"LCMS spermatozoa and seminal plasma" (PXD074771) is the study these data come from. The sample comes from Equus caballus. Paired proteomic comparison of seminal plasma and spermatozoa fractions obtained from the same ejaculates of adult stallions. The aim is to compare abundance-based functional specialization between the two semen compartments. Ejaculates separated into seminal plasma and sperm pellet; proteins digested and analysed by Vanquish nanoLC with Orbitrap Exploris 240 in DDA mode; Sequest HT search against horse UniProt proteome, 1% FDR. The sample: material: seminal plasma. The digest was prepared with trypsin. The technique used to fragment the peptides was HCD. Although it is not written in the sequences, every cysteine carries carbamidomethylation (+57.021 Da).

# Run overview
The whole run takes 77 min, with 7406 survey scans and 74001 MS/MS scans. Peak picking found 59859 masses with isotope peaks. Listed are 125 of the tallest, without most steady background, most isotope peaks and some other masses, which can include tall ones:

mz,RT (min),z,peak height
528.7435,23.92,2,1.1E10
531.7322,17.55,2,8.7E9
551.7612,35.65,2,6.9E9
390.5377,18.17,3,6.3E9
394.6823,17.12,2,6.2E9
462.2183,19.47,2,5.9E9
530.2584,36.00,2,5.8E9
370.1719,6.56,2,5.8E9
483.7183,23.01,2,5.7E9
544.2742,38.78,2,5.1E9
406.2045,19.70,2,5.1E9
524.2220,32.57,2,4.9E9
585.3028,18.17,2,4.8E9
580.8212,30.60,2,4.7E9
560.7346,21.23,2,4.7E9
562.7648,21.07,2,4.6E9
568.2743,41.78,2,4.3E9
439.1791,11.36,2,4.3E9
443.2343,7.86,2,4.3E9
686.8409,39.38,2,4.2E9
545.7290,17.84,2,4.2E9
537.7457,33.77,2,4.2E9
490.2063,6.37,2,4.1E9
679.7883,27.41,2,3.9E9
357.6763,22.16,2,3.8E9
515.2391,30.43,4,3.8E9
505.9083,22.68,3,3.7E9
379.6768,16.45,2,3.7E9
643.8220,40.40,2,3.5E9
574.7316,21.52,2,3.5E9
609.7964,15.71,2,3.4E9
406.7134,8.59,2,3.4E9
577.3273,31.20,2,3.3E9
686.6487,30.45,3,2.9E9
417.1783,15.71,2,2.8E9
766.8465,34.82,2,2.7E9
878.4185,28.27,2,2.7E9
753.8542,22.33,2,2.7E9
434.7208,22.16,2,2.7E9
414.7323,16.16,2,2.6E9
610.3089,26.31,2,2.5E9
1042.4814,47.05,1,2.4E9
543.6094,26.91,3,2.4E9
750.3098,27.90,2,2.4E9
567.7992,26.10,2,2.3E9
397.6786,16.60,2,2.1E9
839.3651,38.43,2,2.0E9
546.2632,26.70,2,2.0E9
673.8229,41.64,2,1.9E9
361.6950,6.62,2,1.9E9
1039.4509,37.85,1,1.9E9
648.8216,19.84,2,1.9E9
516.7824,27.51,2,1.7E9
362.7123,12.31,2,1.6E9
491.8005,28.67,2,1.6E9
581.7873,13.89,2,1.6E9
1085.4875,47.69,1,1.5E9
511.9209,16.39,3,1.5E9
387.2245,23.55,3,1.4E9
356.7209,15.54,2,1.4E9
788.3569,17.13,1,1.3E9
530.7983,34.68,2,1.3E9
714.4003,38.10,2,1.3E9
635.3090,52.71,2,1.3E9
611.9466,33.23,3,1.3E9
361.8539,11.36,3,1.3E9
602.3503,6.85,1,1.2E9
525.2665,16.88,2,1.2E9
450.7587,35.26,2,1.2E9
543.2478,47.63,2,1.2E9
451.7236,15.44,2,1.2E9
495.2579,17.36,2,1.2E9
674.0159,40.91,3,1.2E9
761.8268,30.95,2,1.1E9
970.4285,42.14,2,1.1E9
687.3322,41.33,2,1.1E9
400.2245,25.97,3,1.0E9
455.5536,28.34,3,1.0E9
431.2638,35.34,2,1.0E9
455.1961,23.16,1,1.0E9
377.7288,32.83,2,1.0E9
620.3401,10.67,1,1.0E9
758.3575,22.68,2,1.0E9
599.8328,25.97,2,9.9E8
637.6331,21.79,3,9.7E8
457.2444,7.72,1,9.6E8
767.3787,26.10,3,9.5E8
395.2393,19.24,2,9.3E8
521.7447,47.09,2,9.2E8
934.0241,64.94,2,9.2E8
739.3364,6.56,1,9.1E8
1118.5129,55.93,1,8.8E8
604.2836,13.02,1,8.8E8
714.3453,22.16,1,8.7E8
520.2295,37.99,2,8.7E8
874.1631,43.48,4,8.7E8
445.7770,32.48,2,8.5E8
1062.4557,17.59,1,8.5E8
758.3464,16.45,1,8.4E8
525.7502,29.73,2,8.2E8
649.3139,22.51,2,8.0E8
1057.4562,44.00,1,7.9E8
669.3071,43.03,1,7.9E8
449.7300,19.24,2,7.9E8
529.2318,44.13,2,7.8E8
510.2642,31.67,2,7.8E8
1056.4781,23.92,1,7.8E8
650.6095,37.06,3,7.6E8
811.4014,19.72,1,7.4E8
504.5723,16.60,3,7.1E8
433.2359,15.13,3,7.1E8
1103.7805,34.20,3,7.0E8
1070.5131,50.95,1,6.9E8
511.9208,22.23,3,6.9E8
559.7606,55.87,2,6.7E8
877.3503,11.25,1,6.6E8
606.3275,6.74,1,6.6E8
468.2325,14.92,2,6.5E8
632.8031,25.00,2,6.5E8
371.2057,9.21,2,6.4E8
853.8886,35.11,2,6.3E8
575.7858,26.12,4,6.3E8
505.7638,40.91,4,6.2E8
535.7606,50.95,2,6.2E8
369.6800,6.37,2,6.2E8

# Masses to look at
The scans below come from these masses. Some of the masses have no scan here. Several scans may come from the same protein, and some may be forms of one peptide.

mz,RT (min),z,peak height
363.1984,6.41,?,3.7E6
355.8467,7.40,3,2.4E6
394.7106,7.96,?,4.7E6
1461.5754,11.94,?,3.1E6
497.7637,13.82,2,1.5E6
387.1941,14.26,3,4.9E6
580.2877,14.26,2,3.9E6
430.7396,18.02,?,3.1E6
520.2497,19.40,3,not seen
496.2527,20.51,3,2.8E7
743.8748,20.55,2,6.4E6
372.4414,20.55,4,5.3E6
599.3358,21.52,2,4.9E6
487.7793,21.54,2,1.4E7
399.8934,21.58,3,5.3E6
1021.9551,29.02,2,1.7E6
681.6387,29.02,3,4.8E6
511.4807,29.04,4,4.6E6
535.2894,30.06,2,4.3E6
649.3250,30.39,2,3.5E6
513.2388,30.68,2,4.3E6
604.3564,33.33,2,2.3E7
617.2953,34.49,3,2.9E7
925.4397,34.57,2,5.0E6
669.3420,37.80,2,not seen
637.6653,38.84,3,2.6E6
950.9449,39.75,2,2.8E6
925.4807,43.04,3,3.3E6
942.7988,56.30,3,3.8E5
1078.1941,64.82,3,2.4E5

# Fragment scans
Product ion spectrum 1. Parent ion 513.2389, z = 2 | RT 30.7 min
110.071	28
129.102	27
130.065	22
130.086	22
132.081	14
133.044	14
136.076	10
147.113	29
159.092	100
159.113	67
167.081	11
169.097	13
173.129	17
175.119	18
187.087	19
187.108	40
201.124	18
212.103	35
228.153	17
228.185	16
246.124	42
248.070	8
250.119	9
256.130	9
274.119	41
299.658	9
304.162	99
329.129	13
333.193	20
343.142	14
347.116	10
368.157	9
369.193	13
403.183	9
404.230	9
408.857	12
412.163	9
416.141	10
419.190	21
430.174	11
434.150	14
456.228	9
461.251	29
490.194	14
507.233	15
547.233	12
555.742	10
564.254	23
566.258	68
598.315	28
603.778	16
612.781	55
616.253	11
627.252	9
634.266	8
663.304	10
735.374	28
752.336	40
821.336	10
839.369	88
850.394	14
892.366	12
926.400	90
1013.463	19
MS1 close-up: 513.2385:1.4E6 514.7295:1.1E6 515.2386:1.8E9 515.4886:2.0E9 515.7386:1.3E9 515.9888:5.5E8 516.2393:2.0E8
Candidate peptides:
  VSSWFDER (prob. 99%)
What each peak is: imm(W) (159.092), a2+ (159.113), b2-H2O+ (169.097), y1+ (175.119), b2+ (187.108), int. SW-CO (246.124), b3-H2O+ (256.130), int. SW (274.119), y2+ (304.162), y5-NH3++ (368.157), y3+ (419.190), y4+ (566.258), y5+ (752.336), y6+ (839.369), y7+ (926.400)

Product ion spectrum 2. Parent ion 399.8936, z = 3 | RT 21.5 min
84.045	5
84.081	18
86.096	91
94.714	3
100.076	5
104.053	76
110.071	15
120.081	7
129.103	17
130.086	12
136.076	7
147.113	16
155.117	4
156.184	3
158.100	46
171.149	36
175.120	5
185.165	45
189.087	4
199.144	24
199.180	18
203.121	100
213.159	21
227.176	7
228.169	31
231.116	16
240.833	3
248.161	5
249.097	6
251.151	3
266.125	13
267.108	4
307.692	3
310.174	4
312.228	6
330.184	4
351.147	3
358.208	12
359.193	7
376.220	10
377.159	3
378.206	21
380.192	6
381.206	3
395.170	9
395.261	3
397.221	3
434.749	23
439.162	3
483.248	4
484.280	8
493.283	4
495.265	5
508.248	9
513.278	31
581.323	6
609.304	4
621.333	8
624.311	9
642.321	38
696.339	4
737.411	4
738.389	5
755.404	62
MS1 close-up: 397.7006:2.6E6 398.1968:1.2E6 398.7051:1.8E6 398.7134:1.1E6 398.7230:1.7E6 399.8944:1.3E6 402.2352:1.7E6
Candidate peptides:
  MVVLLEHQTK (prob. 99%)
What each peak is: imm(E-H2O) (84.045), imm(K-NH3) (84.081), imm(L/I) (86.096), imm(M) (104.053), imm(H) (110.071), y1-H2O+ (129.103), y1-NH3+ (130.086), y1+ (147.113), int. VV-CO (171.149), int. VL-CO (185.165), int. VV (199.144), int. LL-CO (199.180), a2+ (203.121), int. VL (213.159), int. LL (227.176), b2+ (231.116), y2+ (248.161), int. EH-H2O (249.097), int. HQ (266.125), int. EH (267.108), int. VVL (312.228), b3+ (330.184), y3-H2O+ (358.208), y3-NH3+ (359.193), y3+ (376.220), int. EHQ-H2O (377.159), y6++ (378.206), int. LEH (380.192), int. EHQ (395.170), y7++ (434.749), y8++ (484.280), y4-H2O+ (495.265), int. LEHQ (508.248), y4+ (513.278), y5-H2O+ (624.311), y5+ (642.321), y6+ (755.404)

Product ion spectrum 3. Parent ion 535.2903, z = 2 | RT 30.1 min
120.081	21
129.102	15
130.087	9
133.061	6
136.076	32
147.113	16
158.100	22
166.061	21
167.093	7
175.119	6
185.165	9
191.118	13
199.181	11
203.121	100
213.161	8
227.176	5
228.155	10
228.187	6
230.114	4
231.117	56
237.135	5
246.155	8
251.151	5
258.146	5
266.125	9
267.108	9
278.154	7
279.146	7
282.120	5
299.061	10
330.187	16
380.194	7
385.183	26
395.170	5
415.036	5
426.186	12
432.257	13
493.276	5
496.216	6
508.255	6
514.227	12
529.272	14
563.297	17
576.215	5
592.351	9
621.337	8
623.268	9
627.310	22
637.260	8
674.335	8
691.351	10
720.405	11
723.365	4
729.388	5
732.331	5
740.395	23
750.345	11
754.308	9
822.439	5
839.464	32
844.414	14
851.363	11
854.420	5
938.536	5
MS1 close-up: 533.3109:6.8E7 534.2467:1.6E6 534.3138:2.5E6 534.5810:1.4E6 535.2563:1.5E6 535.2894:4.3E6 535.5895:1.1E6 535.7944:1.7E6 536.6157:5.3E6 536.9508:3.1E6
Compared with scan 2, the neutral mass is about 128.09 Da lighter. The peaks in common include that scan's b2+ and b3+. Moved by the same mass: scan 2's y4+ to 385.183 (y3+ here), y5+ to 514.227 (y4+ here), y6+ to 627.310 (y5+ here).
Candidate peptides:
  MVVLLEHQT (prob. 99%)
What each peak is: a2+ (203.121), y2-H2O+ (230.114), b2+ (231.117), b3+ (330.187), int. LEH (380.194), y3+ (385.183), int. EHQ (395.170), int. LLEH (493.276), y4-H2O+ (496.216), int. LEHQ (508.255), y4+ (514.227), y5+ (627.310), y6-NH3+ (723.365), y6+ (740.395), y7+ (839.464), y8+ (938.536)

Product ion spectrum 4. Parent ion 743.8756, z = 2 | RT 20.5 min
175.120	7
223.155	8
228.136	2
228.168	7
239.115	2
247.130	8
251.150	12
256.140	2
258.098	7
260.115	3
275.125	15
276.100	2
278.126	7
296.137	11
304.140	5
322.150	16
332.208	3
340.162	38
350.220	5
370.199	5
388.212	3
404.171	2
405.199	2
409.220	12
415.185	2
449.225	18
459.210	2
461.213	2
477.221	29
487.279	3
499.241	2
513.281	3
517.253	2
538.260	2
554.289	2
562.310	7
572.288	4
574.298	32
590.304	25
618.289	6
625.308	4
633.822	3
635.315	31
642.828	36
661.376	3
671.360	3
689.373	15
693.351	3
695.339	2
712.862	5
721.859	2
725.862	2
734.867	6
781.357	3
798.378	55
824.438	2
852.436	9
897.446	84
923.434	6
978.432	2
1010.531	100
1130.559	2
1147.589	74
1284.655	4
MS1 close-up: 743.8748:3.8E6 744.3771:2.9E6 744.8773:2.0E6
Candidate peptides:
  TTHHLVYPESFR (prob. 99%)
What each peak is: y1+ (175.120), int. HL-CO (223.155), int. TH (239.115), int. HH-CO (247.130), int. HL (251.150), int. HH (275.125), b3-H2O+ (322.150), b3+ (340.162), int. HLV (350.220), int. HHL (388.212), y3+ (409.220), y7++ (449.225), b4-H2O+ (459.210), b4+ (477.221), int. HHLV (487.279), int. HLVY (513.281), y4+ (538.260), a5+ (562.310), b5-H2O+ (572.288), y9++ (574.298), b5+ (590.304), y5-NH3+ (618.289), y10-H2O++ (633.822), y5+ (635.315), y10++ (642.828), a6+ (661.376), b6-H2O+ (671.360), b6+ (689.373), y11++ (693.351), precursor-H2O++ (734.867), y6-NH3+ (781.357), y6+ (798.378), a7+ (824.438), b7+ (852.436), y7+ (897.446), y8+ (1010.531), y9-NH3+ (1130.559), y9+ (1147.589), y10+ (1284.655)

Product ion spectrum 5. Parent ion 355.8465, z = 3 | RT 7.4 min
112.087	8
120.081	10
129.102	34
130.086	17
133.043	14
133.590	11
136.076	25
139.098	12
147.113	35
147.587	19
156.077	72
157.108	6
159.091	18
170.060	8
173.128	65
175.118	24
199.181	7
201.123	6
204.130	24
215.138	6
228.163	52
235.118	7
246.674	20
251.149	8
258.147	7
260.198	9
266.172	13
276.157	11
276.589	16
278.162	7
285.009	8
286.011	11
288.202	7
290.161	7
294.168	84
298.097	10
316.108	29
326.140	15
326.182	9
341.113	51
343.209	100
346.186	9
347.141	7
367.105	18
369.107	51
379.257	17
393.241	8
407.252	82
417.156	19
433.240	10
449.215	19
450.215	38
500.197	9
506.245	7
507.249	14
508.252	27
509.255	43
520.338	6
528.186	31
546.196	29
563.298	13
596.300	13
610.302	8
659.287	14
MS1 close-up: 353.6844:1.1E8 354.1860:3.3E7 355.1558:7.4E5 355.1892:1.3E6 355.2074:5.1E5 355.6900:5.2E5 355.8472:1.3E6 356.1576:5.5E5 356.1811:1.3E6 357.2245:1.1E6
Candidate peptides: unassigned

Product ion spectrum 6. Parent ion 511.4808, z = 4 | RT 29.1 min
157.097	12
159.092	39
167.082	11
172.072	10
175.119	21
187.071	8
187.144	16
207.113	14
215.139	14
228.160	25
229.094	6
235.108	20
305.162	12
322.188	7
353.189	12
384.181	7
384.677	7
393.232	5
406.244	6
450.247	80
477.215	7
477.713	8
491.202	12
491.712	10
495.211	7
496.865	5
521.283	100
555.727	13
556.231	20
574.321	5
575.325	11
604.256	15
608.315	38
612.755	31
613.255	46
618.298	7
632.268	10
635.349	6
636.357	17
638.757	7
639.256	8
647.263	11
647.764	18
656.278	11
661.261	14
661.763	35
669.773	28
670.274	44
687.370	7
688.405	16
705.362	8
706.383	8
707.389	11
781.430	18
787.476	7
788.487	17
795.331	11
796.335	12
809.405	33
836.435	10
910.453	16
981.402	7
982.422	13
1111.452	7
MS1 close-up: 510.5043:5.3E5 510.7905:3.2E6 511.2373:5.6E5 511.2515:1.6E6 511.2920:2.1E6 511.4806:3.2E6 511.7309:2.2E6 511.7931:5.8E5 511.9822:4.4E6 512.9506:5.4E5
Candidate peptides:
  GNWHHYWENNPSAGAFR (prob. 99%)
What each peak is: imm(W) (159.092), b2+ (172.072), y1+ (175.119), int. NN (229.094), y2-NH3+ (305.162), y2+ (322.188), y7++ (353.189), y4+ (450.247), b7++ (491.202), b4+ (495.211), y5+ (521.283), b8++ (555.727), y6+ (608.315), b9++ (612.755), b9++ 13C (613.255), b5+ (632.268), b10-NH3++ (661.261), b10++ (669.773), b10++ 13C (670.274), y7+ (705.362), b6+ (795.331), b7+ (981.402)

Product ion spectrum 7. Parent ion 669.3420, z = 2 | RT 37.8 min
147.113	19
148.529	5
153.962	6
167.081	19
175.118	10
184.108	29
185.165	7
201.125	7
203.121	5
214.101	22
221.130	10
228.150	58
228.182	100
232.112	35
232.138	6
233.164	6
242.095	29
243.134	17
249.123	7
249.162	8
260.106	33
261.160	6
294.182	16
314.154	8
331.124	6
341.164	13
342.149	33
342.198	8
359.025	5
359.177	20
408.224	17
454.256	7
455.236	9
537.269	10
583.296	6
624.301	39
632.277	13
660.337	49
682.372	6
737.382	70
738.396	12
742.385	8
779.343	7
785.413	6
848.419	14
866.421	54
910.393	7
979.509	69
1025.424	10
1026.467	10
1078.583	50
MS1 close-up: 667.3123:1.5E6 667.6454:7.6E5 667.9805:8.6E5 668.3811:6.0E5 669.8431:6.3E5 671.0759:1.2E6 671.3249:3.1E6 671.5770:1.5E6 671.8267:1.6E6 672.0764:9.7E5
Candidate peptides:
  QMVLELSENFK (prob. 99%)
What each peak is: y1+ (147.113), int. LS (201.125), a2+ (232.112), b2-H2O+ (242.095), int. LE (243.134), b2+ (260.106), y2+ (294.182), int. SEN (331.124), b3-H2O+ (341.164), b3-NH3+ (342.149), b3+ (359.177), y3+ (408.224), b4-NH3+ (455.236), y4+ (537.269), b5-H2O+ (583.296), y5+ (624.301), precursor-H2O++ (660.337), y6+ (737.382), y7-H2O+ (848.419), y7+ (866.421), y8+ (979.509), y9+ (1078.583)

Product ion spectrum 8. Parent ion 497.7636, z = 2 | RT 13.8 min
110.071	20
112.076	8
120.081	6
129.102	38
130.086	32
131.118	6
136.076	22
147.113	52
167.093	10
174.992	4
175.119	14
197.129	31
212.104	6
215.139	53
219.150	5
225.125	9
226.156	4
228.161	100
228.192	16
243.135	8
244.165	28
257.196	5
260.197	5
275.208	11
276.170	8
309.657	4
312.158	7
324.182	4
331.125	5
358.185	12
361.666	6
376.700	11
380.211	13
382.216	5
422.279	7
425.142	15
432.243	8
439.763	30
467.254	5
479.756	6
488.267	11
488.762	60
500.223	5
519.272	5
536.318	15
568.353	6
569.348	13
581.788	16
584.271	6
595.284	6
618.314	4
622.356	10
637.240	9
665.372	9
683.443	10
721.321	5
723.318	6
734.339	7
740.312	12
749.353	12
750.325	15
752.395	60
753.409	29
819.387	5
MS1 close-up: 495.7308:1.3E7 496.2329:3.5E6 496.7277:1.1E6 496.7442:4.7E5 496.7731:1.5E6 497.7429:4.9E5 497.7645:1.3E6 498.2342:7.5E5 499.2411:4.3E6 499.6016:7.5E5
Candidate peptides:
  ELSENFKK (prob. 99%)
What each peak is: imm(F) (120.081), y1-H2O+ (129.102), y1-NH3+ (130.086), y1+ (147.113), a2+ (215.139), b2-H2O+ (225.125), b2+ (243.135), y2-H2O+ (257.196), y2+ (275.208), b3-H2O+ (312.158), y5-H2O++ (324.182), int. SEN (331.125), y6++ (376.700), y3+ (422.279), precursor-H2O++ (488.762), y4+ (536.318), y5+ (665.372), y6+ (752.395)

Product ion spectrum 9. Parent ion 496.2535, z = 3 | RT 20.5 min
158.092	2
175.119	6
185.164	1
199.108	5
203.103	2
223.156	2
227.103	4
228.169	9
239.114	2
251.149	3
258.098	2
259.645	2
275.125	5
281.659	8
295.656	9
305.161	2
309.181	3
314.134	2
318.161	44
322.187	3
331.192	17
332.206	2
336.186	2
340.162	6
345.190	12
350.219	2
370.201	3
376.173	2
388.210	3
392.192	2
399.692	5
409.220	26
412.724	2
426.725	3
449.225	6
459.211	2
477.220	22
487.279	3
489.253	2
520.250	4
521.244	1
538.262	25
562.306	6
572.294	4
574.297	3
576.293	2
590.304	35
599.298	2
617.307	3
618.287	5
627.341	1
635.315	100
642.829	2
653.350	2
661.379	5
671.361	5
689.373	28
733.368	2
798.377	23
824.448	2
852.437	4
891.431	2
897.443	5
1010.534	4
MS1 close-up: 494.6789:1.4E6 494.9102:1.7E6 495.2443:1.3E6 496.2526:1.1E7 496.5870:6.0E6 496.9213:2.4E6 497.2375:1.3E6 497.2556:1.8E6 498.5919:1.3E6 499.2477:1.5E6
The same neutral mass as scan 4, at another charge and at about the same time. The peaks in common include that scan's y4+, y5+, y6+, y7+, y7++, y8+, y9++ and y10++.
Candidate peptides:
  TTHHLVYPESFR (prob. 99%)
What each peak is: y1-NH3+ (158.092), y1+ (175.119), int. PE-CO (199.108), b2+ (203.103), int. HL-CO (223.156), int. PE (227.103), b4++ (239.114), int. HL (251.149), int. HH (275.125), b5++ (295.656), y2-NH3+ (305.161), int. PES (314.134), y5++ (318.161), y2+ (322.187), b6-H2O++ (336.186), b3+ (340.162), b6++ (345.190), int. HLV (350.219), int. THH (376.173), int. HHL (388.210), y3-NH3+ (392.192), y6++ (399.692), y3+ (409.220), b7++ (426.725), y7++ (449.225), b4-H2O+ (459.211), b4+ (477.220), int. HHLV (487.279), int. THHL (489.253), y4-H2O+ (520.250), y4+ (538.262), a5+ (562.306), b5-H2O+ (572.294), y9++ (574.297), b5+ (590.304), y5-H2O+ (617.307), y5-NH3+ (618.287), y5+ (635.315), y10++ (642.829), a6+ (661.379), b6-H2O+ (671.361), b6+ (689.373), y6+ (798.377), b7+ (852.437), y7+ (897.443), y8+ (1010.534)

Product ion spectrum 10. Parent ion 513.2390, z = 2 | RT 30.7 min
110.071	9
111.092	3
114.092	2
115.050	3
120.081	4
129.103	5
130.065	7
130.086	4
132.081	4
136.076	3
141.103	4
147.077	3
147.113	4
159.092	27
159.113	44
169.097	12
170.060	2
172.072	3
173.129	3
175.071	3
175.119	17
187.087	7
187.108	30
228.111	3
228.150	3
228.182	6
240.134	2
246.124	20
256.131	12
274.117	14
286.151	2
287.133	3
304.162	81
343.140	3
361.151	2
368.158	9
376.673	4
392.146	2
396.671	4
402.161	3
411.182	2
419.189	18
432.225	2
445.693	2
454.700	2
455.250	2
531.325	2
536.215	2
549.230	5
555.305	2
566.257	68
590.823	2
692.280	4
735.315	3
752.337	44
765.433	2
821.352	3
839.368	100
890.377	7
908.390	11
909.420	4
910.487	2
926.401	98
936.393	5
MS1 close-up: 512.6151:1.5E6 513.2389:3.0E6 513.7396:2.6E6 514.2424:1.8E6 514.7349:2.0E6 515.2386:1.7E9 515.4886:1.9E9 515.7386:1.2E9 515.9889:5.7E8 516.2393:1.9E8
Same precursor as scan 1 and at about the same time. Shared peaks include scan 1's b2+, y1+, y2+, y3+, y4+, y5+, y6+ and y7+.
Candidate peptides:
  VSSWFDER (prob. 99%)
What each peak is: imm(F) (120.081), int. SS-CO (147.077), imm(W) (159.092), a2+ (159.113), b2-H2O+ (169.097), int. SS (175.071), y1+ (175.119), b2+ (187.108), int. SW-CO (246.124), b3-H2O+ (256.131), int. SW (274.117), y2-H2O+ (286.151), y2-NH3+ (287.133), y2+ (304.162), int. SSW-H2O (343.140), int. SSW (361.151), y5-NH3++ (368.158), y5++ (376.673), int. FDE (392.146), y3-NH3+ (402.161), y6-H2O++ (411.182), y3+ (419.189), y7-H2O++ (454.700), int. SWFD (536.215), y4-NH3+ (549.230), y4+ (566.257), y5-NH3+ (735.315), y5+ (752.337), y6-H2O+ (821.352), y6+ (839.368), y7-H2O+ (908.390), y7+ (926.401)

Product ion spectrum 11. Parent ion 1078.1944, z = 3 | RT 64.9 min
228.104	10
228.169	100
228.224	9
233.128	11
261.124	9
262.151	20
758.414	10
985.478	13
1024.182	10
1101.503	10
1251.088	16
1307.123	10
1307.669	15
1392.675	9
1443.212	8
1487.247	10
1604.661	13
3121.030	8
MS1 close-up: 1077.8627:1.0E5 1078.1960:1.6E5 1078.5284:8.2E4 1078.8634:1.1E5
Candidate peptides:
  YPSTGILSVIFSLHICDEVDLYGFGADSR at M+1 (prob. 60%)
What each peak is: a2+ (233.128), b2+ (261.124), y2+ (262.151), b14++ (758.414), y9+ (985.478), y23++ (1307.123), b25++ (1392.675)

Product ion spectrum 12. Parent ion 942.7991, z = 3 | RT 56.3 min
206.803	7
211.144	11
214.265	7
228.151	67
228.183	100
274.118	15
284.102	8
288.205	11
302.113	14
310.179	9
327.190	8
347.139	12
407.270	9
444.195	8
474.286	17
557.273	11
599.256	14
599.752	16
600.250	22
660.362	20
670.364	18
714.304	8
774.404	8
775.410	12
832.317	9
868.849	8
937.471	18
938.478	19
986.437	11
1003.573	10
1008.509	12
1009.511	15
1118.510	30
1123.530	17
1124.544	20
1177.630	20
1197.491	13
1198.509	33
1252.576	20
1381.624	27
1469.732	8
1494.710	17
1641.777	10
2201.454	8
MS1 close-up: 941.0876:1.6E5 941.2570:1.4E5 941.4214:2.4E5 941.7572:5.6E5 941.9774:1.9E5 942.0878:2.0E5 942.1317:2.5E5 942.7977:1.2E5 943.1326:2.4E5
Candidate peptides:
  SMQPLLTVQNAFLEEDAYNWWLR at M+2 (prob. 99%)
What each peak is: y2+ (288.205), b3+ (347.139), b4+ (444.195), y3+ (474.286), b5+ (557.273), y4+ (660.362), b6+ (670.364), y5+ (774.404), y5+ 13C (775.410), y6+ (937.471), y6+ 13C (938.478), y7+ (1008.509), y7+ 13C (1009.511), y8+ (1123.530), y9+ (1252.576), y10+ (1381.624), y11+ (1494.710), y12+ (1641.777)

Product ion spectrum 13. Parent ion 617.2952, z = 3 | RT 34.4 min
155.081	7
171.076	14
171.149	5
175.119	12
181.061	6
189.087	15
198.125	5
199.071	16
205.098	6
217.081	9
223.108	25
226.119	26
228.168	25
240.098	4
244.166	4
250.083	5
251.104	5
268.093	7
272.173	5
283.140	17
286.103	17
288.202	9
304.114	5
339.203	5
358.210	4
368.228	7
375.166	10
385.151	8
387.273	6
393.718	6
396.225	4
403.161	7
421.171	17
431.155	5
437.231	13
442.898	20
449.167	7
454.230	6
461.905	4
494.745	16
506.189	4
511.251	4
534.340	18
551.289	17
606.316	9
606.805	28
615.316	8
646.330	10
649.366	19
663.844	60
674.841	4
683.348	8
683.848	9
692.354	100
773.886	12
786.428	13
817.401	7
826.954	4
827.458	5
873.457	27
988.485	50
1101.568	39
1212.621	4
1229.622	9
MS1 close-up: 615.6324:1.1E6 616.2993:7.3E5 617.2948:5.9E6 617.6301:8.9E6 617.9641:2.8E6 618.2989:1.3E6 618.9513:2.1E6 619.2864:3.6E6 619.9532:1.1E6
Candidate peptides:
  ESSYGPQIDSHDFVLR (prob. 99%)
What each peak is: int. GP (155.081), y1+ (175.119), a2+ (189.087), int. PQ-CO (198.125), b2-H2O+ (199.071), b2+ (217.081), int. SY-CO (223.108), int. PQ (226.119), int. SY (251.104), int. GPQ (283.140), b3-H2O+ (286.103), y2+ (288.202), b3+ (304.114), int. PQI (339.203), y3+ (387.273), y6++ (393.718), int. GPQI (396.225), y7++ (437.231), b4-H2O+ (449.167), int. PQID (454.230), y8++ (494.745), b5-H2O+ (506.189), y4+ (534.340), y9++ (551.289), y10-H2O++ (606.316), y10-NH3++ (606.805), y10++ (615.316), y5+ (649.366), y11++ (663.844), y12-H2O++ (683.348), y12-H2O++ 13C (683.848), y12++ (692.354), y13++ (773.886), y6+ (786.428), y14++ (817.401), y7+ (873.457), y8+ (988.485), y9+ (1101.568), y10+ (1229.622)

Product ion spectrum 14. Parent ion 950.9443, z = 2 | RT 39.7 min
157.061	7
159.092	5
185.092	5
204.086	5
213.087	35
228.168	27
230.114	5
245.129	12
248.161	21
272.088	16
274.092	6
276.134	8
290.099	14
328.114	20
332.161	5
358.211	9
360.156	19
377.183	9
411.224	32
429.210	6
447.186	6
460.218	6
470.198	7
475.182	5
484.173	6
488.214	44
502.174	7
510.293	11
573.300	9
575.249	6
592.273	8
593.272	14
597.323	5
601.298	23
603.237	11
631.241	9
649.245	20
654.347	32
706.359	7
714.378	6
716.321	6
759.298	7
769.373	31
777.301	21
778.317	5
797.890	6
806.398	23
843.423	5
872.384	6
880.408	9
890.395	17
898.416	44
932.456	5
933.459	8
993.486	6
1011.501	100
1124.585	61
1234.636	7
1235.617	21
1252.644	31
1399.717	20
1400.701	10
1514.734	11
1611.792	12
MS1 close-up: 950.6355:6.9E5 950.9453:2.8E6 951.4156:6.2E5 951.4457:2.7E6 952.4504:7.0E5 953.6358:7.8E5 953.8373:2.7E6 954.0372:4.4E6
Candidate peptides:
  SSDPDFQILEDGSVYTK (prob. 99%)
What each peak is: b2-H2O+ (157.061), int. DP-CO (185.092), int. DP (213.087), y2+ (248.161), b3-H2O+ (272.088), int. FQ (276.134), b3+ (290.099), int. DPD (328.114), int. PDF (360.156), y3+ (411.224), int. DPDF (475.182), b5-H2O+ (484.173), int. PDFQ (488.214), b5+ (502.174), y4+ (510.293), y5+ (597.323), int. PDFQI (601.298), b6-H2O+ (631.241), b6+ (649.245), y6+ (654.347), int. PDFQIL (714.378), b7-H2O+ (759.298), y7+ (769.373), b7+ (777.301), y14-NH3++ (797.890), y14++ (806.398), b8-H2O+ (872.384), y8-H2O+ (880.408), b8+ (890.395), y8+ (898.416), y9-H2O+ (993.486), y9+ (1011.501), y10+ (1124.585), y11-H2O+ (1234.636), y11-NH3+ (1235.617), y11+ (1252.644), y12+ (1399.717), y13+ (1514.734), y14+ (1611.792)

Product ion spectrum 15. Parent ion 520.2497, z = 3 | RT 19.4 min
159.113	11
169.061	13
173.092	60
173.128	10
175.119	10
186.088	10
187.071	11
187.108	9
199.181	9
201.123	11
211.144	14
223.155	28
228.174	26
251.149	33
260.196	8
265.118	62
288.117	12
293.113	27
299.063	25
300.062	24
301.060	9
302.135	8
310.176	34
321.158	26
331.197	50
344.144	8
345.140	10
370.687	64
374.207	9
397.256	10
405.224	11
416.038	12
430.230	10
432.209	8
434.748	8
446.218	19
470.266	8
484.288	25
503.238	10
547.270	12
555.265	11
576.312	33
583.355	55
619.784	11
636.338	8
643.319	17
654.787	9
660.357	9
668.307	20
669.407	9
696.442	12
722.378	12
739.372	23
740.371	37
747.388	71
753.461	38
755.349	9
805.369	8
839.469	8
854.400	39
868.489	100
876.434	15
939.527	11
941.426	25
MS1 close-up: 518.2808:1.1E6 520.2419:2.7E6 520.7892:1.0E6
Candidate peptides: unidentified
Part of the spectrum fits: TADGIVSHLK (2+), giving b2+ (173.092), y2+ (260.196), b3+ (288.117), b4+ (345.140), y3+ (397.256), y4+ (484.288), y5+ (583.355), y6+ (696.442), y7+ (753.461), y8+ (868.489), y9+ (939.527)

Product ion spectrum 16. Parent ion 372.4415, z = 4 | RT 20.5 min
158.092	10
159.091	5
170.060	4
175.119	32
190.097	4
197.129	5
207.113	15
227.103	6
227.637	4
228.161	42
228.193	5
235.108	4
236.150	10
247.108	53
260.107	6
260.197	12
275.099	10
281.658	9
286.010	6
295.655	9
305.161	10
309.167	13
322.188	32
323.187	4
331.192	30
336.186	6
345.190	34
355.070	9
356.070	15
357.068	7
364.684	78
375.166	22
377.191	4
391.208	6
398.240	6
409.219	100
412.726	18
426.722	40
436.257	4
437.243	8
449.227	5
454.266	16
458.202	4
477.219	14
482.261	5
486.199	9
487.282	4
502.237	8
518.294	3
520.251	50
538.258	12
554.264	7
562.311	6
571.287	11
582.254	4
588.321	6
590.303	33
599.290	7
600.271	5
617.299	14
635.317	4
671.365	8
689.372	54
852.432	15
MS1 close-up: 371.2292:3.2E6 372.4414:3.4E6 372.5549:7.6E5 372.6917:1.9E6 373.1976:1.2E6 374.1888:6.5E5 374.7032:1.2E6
Same neutral mass as scan 4, at another charge and at about the same time. Shared peaks include that scan's b5+, b6+, b7+, y1+, y3+, y4+, y5+ and y7++.
Candidate peptides:
  TTHHLVYPESFR (prob. 99%)
What each peak is: y1-NH3+ (158.092), y1+ (175.119), int. SF-CO (207.113), int. PE (227.103), int. SF (235.108), b5++ (295.655), y2-NH3+ (305.161), y2+ (322.188), b6-H2O++ (336.186), b6++ (345.190), y3-H2O+ (391.208), y3+ (409.219), b7++ (426.722), y7++ (449.227), b4+ (477.219), y4-H2O+ (520.251), y4+ (538.258), a5+ (562.311), b5+ (590.303), y5-H2O+ (617.299), y5+ (635.317), b6-H2O+ (671.365), b6+ (689.372), b7+ (852.432)

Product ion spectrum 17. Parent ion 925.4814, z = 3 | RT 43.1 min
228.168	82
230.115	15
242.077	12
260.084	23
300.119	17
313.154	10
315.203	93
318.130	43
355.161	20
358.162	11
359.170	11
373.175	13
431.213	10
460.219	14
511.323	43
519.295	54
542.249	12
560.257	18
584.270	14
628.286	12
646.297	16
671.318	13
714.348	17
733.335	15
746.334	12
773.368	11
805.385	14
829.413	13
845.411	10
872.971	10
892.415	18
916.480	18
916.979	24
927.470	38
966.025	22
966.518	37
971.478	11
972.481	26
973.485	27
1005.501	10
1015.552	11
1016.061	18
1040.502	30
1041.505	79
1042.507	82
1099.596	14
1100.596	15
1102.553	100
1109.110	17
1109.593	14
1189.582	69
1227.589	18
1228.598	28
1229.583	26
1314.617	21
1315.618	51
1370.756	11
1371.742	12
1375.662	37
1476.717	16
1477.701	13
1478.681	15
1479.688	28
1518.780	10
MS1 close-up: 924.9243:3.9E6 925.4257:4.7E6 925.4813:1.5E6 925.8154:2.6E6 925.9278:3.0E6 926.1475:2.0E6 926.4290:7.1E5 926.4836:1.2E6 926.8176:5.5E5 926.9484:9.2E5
Candidate peptides:
  TTDLEWVVSATTTGTISHTYVPVPAK (prob. 90%)
What each peak is: b3-H2O+ (300.119), y3+ (315.203), b3+ (318.130), int. DLE (358.162), b4+ (431.213), y5+ (511.323), b5-H2O+ (542.249), b5+ (560.257), b6+ (746.334), b7+ (845.411), b10+ (1102.553)

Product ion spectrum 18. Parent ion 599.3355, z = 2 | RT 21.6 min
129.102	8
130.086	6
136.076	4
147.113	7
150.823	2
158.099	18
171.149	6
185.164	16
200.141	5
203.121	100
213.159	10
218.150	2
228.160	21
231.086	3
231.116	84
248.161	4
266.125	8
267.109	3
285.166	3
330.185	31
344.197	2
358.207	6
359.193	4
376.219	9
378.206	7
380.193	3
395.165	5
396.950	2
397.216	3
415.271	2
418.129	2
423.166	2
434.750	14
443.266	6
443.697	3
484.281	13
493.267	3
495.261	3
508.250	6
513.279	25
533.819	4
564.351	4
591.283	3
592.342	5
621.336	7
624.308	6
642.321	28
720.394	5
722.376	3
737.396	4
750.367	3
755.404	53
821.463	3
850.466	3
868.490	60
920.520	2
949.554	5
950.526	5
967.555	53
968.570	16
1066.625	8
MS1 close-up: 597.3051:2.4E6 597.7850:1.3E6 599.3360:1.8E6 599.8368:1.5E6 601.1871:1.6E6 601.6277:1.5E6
The same neutral mass as scan 2, in a different charge state and at about the same time. The peaks in common include that scan's y2+, y3+, y4+, y5+, y6+, y6++, y7++ and y8++.
Candidate peptides:
  MVVLLEHQTK (prob. 99%)
What each peak is: y1-H2O+ (129.102), y1-NH3+ (130.086), y1+ (147.113), int. VL-CO (185.164), a2+ (203.121), int. VL (213.159), b2+ (231.116), y2+ (248.161), int. HQ (266.125), int. EH (267.109), b3+ (330.185), y3-H2O+ (358.207), y3-NH3+ (359.193), y3+ (376.219), y6++ (378.206), int. LEH (380.193), int. EHQ (395.165), a4+ (415.271), y7++ (434.750), b4+ (443.266), y8++ (484.281), int. LEHQ (508.250), y4+ (513.279), y9++ (533.819), y5-H2O+ (624.308), y5+ (642.321), y6-H2O+ (737.396), y6+ (755.404), y7+ (868.490), y8-H2O+ (949.554), y8+ (967.555), y9+ (1066.625)

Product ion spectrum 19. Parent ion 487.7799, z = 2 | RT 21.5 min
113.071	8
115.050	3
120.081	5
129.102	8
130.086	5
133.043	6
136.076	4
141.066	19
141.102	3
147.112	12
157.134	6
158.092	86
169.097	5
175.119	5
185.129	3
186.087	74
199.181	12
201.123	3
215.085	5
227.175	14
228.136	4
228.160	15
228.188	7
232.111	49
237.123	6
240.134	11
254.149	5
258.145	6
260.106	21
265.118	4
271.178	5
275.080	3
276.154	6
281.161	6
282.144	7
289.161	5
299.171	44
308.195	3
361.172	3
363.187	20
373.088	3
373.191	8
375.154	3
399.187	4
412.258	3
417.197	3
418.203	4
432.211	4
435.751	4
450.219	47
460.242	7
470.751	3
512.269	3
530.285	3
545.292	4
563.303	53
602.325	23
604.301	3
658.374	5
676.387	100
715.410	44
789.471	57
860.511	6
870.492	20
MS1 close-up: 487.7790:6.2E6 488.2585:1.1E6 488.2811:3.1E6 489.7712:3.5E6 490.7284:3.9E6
Candidate peptides:
  NAILLSSEK (prob. 99%)
What each peak is: y1-H2O+ (129.102), y1-NH3+ (130.086), y1+ (147.112), int. AI-CO (157.134), a2+ (158.092), int. AI (185.129), b2+ (186.087), int. IL-CO (199.181), int. LS (201.123), int. IL (227.175), y2-H2O+ (258.145), a3+ (271.178), y2+ (276.154), b3-H2O+ (281.161), b3-NH3+ (282.144), b3+ (299.171), y3+ (363.187), b4+ (412.258), int. LSSE (417.197), y4-H2O+ (432.211), y4+ (450.219), y5-H2O+ (545.292), y5+ (563.303), y6-H2O+ (658.374), y6+ (676.387), y7+ (789.471), y8+ (860.511)

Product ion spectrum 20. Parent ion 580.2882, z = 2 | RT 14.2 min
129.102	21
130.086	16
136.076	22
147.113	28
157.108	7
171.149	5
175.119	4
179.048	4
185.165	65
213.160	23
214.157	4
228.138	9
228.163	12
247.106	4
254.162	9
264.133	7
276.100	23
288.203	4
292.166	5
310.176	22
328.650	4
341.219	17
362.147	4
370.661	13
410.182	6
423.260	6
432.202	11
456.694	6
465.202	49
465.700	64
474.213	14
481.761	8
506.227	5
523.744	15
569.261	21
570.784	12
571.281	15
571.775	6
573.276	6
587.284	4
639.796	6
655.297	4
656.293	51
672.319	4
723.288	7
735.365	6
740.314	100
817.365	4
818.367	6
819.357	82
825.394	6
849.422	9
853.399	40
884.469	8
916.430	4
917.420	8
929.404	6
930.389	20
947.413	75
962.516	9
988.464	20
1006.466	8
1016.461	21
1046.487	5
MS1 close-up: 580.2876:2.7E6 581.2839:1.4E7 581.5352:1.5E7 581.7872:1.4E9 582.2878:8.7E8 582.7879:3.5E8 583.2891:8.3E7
Candidate peptides:
  LVQYSHRPC (prob. 99%)
What each peak is: imm(Y) (136.076), y1+ (179.048), a2+ (185.165), b2+ (213.160), int. RP (254.162), y2+ (276.100), y5++ (328.650), b3+ (341.219), y6++ (410.182), y3+ (432.202), y7-H2O++ (465.202), y7-NH3++ (465.700), y7++ (474.213), y8++ (523.744), y4+ (569.261), precursor-H2O++ (571.281), precursor-NH3++ (571.775), y5+ (656.293), y6+ (819.357), b7+ (884.469), y7-H2O+ (929.404), y7-NH3+ (930.389), y7+ (947.413), y8+ (1046.487)

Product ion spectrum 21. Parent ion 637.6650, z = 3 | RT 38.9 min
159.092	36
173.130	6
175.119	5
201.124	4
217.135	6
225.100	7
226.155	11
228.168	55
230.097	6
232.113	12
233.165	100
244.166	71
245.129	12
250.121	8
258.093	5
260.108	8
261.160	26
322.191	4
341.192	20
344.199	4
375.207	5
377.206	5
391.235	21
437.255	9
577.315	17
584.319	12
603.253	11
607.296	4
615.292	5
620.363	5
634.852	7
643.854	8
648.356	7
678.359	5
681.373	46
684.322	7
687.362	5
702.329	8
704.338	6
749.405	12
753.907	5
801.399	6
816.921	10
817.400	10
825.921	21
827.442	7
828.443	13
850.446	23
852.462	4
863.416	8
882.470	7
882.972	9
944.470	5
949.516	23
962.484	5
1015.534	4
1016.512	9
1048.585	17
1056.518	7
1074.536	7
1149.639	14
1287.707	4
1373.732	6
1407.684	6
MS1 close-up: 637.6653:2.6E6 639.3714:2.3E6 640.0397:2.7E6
Candidate peptides:
  FLNYSHTVVTTAWFPK (prob. 99%)
What each peak is: imm(W) (159.092), int. TV-CO (173.130), int. TV (201.124), int. FP-CO (217.135), int. SH (225.100), y2-H2O+ (226.155), a2+ (233.165), y2+ (244.166), int. FP (245.129), b2+ (261.160), b3+ (375.207), y3+ (391.235), int. HTVV (437.255), y4+ (577.315), b5-H2O+ (607.296), y11-H2O++ (634.852), y11++ (643.854), y5+ (648.356), y12-H2O++ (678.359), y12++ (687.362), y6+ (749.405), y14-H2O++ (816.921), y14-NH3++ (817.400), y14++ (825.921), y7+ (850.446), b7+ (863.416), y15++ (882.470), y15++ 13C (882.972), b8-H2O+ (944.470), y8+ (949.516), b8+ (962.484), y9+ (1048.585), y10+ (1149.639), y12+ (1373.732)

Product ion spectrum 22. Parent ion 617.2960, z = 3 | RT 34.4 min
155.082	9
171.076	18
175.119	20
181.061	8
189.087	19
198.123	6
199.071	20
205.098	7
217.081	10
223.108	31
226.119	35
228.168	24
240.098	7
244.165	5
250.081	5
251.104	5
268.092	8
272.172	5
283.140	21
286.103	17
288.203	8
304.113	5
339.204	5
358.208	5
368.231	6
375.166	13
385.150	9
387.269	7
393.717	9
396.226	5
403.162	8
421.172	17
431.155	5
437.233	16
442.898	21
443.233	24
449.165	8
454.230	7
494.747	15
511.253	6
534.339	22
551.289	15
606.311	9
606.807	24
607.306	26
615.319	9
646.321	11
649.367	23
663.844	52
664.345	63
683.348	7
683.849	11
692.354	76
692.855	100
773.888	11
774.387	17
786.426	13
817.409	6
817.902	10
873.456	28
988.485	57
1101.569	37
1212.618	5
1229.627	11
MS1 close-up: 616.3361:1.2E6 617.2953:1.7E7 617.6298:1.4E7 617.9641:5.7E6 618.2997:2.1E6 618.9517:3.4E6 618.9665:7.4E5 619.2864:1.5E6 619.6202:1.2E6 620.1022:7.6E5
The same precursor as scan 13 and at about the same time. Shared peaks include scan 13's y9+, y9++, y10+, y10++, y11++, y12++, y13++ and y14++.
Candidate peptides:
  ESSYGPQIDSHDFVLR (prob. 99%)
What each peak is: int. GP (155.082), y1+ (175.119), a2+ (189.087), int. PQ-CO (198.123), b2-H2O+ (199.071), b2+ (217.081), int. SY-CO (223.108), int. PQ (226.119), int. SY (251.104), int. GPQ (283.140), b3-H2O+ (286.103), y2+ (288.203), b3+ (304.113), int. PQI (339.204), y3+ (387.269), y6++ (393.717), int. GPQI (396.226), y7++ (437.233), b4-H2O+ (449.165), int. PQID (454.230), y8++ (494.747), y4+ (534.339), y9++ (551.289), y10-H2O++ (606.311), y10-NH3++ (606.807), y10-NH3++ 13C (607.306), y10++ (615.319), y5+ (649.367), y11++ (663.844), y11++ 13C (664.345), y12-H2O++ (683.348), y12-H2O++ 13C (683.849), y12++ (692.354), y12++ 13C (692.855), y13++ (773.888), y13++ 13C (774.387), y6+ (786.426), y14++ (817.409), y7+ (873.456), y8+ (988.485), y9+ (1101.569), y10+ (1229.627)

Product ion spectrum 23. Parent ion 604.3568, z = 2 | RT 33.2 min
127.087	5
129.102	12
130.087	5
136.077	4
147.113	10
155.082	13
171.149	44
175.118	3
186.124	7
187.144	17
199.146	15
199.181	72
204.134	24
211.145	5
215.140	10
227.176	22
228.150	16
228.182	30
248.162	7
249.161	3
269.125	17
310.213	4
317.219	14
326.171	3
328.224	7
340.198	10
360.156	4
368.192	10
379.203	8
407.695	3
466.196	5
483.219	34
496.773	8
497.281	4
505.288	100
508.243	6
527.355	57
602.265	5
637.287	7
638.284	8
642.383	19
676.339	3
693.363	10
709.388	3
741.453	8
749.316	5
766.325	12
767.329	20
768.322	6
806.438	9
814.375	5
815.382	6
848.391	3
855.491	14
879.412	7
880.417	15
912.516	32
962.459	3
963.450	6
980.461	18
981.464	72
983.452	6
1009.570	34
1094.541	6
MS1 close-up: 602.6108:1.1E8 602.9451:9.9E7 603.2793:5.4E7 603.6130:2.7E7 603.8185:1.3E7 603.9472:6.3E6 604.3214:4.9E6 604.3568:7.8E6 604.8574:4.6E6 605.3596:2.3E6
Candidate peptides:
  VVPGNVDPLLGK (prob. 99%)
What each peak is: int. PG-CO (127.087), y1-H2O+ (129.102), y1-NH3+ (130.087), y1+ (147.113), int. PG (155.082), a2+ (171.149), y2-H2O+ (186.124), b2+ (199.146), y2+ (204.134), int. PL (211.145), int. PGN (269.125), y3+ (317.219), int. DPL (326.171), int. VPGN (368.192), int. PGNVD (483.219), y10-NH3++ (496.773), y10++ (505.288), y5+ (527.355), y6+ (642.383), y7+ (741.453), y8+ (855.491), y9+ (912.516), y10+ (1009.570)
Further peaks fit a co-eluting peptide: LITLEEEMTK (2+), giving b2+ (227.176), y2+ (248.162), b3+ (328.224), y3+ (379.203), y4+ (508.243), y5+ (637.287), y6+ (766.325), y7+ (879.412), y8+ (980.461)

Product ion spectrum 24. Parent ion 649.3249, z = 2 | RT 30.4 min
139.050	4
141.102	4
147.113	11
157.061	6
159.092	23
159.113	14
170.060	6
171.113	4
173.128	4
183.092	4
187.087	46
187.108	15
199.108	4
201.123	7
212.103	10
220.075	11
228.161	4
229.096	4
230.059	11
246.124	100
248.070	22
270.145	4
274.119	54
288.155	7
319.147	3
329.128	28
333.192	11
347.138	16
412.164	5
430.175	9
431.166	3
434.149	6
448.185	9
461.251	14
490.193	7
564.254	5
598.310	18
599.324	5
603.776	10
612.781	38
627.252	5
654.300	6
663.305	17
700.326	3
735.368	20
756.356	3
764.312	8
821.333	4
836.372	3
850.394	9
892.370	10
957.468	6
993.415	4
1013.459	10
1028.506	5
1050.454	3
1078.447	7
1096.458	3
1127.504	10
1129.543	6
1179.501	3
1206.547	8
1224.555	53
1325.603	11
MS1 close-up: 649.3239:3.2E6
Candidate peptides:
  APTAGFEAYVGSK (prob. 90%)
What each peak is: a2+ (141.102), y1+ (147.113), b3+ (270.145), y7-H2O+ (735.368), y9+ (957.468), y10+ (1028.506), y11+ (1129.543)

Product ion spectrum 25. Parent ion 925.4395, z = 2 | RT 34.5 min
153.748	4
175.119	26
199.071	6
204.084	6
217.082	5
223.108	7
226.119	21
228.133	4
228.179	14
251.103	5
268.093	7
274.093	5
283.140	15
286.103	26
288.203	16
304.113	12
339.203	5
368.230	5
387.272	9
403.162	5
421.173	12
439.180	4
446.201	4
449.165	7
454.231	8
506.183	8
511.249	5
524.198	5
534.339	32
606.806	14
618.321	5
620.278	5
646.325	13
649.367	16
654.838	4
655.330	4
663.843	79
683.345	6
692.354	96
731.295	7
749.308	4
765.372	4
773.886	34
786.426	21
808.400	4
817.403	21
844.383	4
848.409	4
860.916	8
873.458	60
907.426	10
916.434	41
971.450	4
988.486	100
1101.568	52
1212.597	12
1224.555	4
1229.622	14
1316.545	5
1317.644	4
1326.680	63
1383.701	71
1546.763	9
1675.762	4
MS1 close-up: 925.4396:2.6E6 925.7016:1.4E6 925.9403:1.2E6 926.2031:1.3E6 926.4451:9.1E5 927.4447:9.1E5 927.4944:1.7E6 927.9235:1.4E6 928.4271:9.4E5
The same neutral mass as scan 13, in a different charge state and at about the same time. The peaks in common include that scan's y7+, y8+, y9+, y10+, y11++, y12++, y13++ and y14++.
Candidate peptides:
  ESSYGPQIDSHDFVLR (prob. 99%)
What each peak is: y1+ (175.119), b2-H2O+ (199.071), b2+ (217.082), int. SY-CO (223.108), int. PQ (226.119), int. SY (251.103), int. GPQ (283.140), b3-H2O+ (286.103), y2+ (288.203), b3+ (304.113), int. PQI (339.203), y3+ (387.272), int. YGPQ (446.201), b4-H2O+ (449.165), int. PQID (454.231), b5-H2O+ (506.183), b5+ (524.198), y4+ (534.339), y10-NH3++ (606.806), y5+ (649.367), y11-H2O++ (654.838), y11-NH3++ (655.330), y11++ (663.843), y12-H2O++ (683.345), y12++ (692.354), b7-H2O+ (731.295), b7+ (749.308), y13-NH3++ (765.372), y13++ (773.886), y6+ (786.426), y14-H2O++ (808.400), y14++ (817.403), b8-H2O+ (844.383), y15++ (860.916), y7+ (873.458), precursor-H2O++ (916.434), y8-NH3+ (971.450), y8+ (988.486), y9+ (1101.568), y10-NH3+ (1212.597), y10+ (1229.622), b12+ (1316.545), y11+ (1326.680), y12+ (1383.701), y13+ (1546.763), b15+ (1675.762)

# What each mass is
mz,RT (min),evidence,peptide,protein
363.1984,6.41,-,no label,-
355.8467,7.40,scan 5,no label,-
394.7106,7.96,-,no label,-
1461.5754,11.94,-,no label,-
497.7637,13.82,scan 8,ELSENFKK,ST3GAL1
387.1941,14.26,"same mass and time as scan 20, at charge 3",LVQYSHRPC,ST3GAL1
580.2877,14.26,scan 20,LVQYSHRPC,ST3GAL1
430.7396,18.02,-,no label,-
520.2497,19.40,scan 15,no label,-
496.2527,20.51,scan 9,TTHHLVYPESFR,ST3GAL1
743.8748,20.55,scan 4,TTHHLVYPESFR,ST3GAL1
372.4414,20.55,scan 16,TTHHLVYPESFR,ST3GAL1
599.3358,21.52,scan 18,MVVLLEHQTK,DSC2
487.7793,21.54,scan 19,NAILLSSEK,DSC2
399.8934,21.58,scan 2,MVVLLEHQTK,DSC2
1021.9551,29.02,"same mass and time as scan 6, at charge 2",GNWHHYWENNPSAGAFR,ST3GAL1
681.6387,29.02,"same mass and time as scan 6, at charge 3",GNWHHYWENNPSAGAFR,ST3GAL1
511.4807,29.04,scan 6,GNWHHYWENNPSAGAFR,ST3GAL1
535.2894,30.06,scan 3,MVVLLEHQT,DSC2
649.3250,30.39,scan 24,APTAGFEAYVGSK,ST3GAL1
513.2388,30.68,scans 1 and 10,VSSWFDER,ST3GAL1
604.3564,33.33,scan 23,VVPGNVDPLLGK,ST3GAL1
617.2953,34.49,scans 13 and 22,ESSYGPQIDSHDFVLR,ST3GAL1
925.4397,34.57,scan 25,ESSYGPQIDSHDFVLR,ST3GAL1
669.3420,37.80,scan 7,QMVLELSENFK,ST3GAL1
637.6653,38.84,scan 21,FLNYSHTVVTTAWFPK,ST3GAL1
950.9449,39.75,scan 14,SSDPDFQILEDGSVYTK,DSC2
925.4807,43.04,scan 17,TTDLEWVVSATTTGTISHTYVPVPAK,ST3GAL1
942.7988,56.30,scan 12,SMQPLLTVQNAFLEEDAYNWWLR at M+2,ST3GAL1
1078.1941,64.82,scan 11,YPSTGILSVIFSLHICDEVDLYGFGADSR at M+1 (uncertain),"ST3GAL1, if the peptide is right"

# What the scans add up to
- Scans 1, 4, 6, 7, 8, 9, 10, 12, 13, 16, 17, 20, 21, 22, 23, 24 and 25: 12 peptides of CMP-N-acetylneuraminate-beta-galactosamide-alpha-2,3-sialyltransferase 1 (ST3GAL1, F6Q8K7). These scans cover residues 25-61, 72-79, 83-105, 125-136, 155-170, 174-198, 213-238 and 297-313 of its 342 residues. Scan 11 may belong here too.
- Scans 2, 3, 14, 18 and 19: 4 peptides of Desmocollin 2 (DSC2, F6UVP2). These scans cover residues 66-91 and 109-118 of its 897 residues.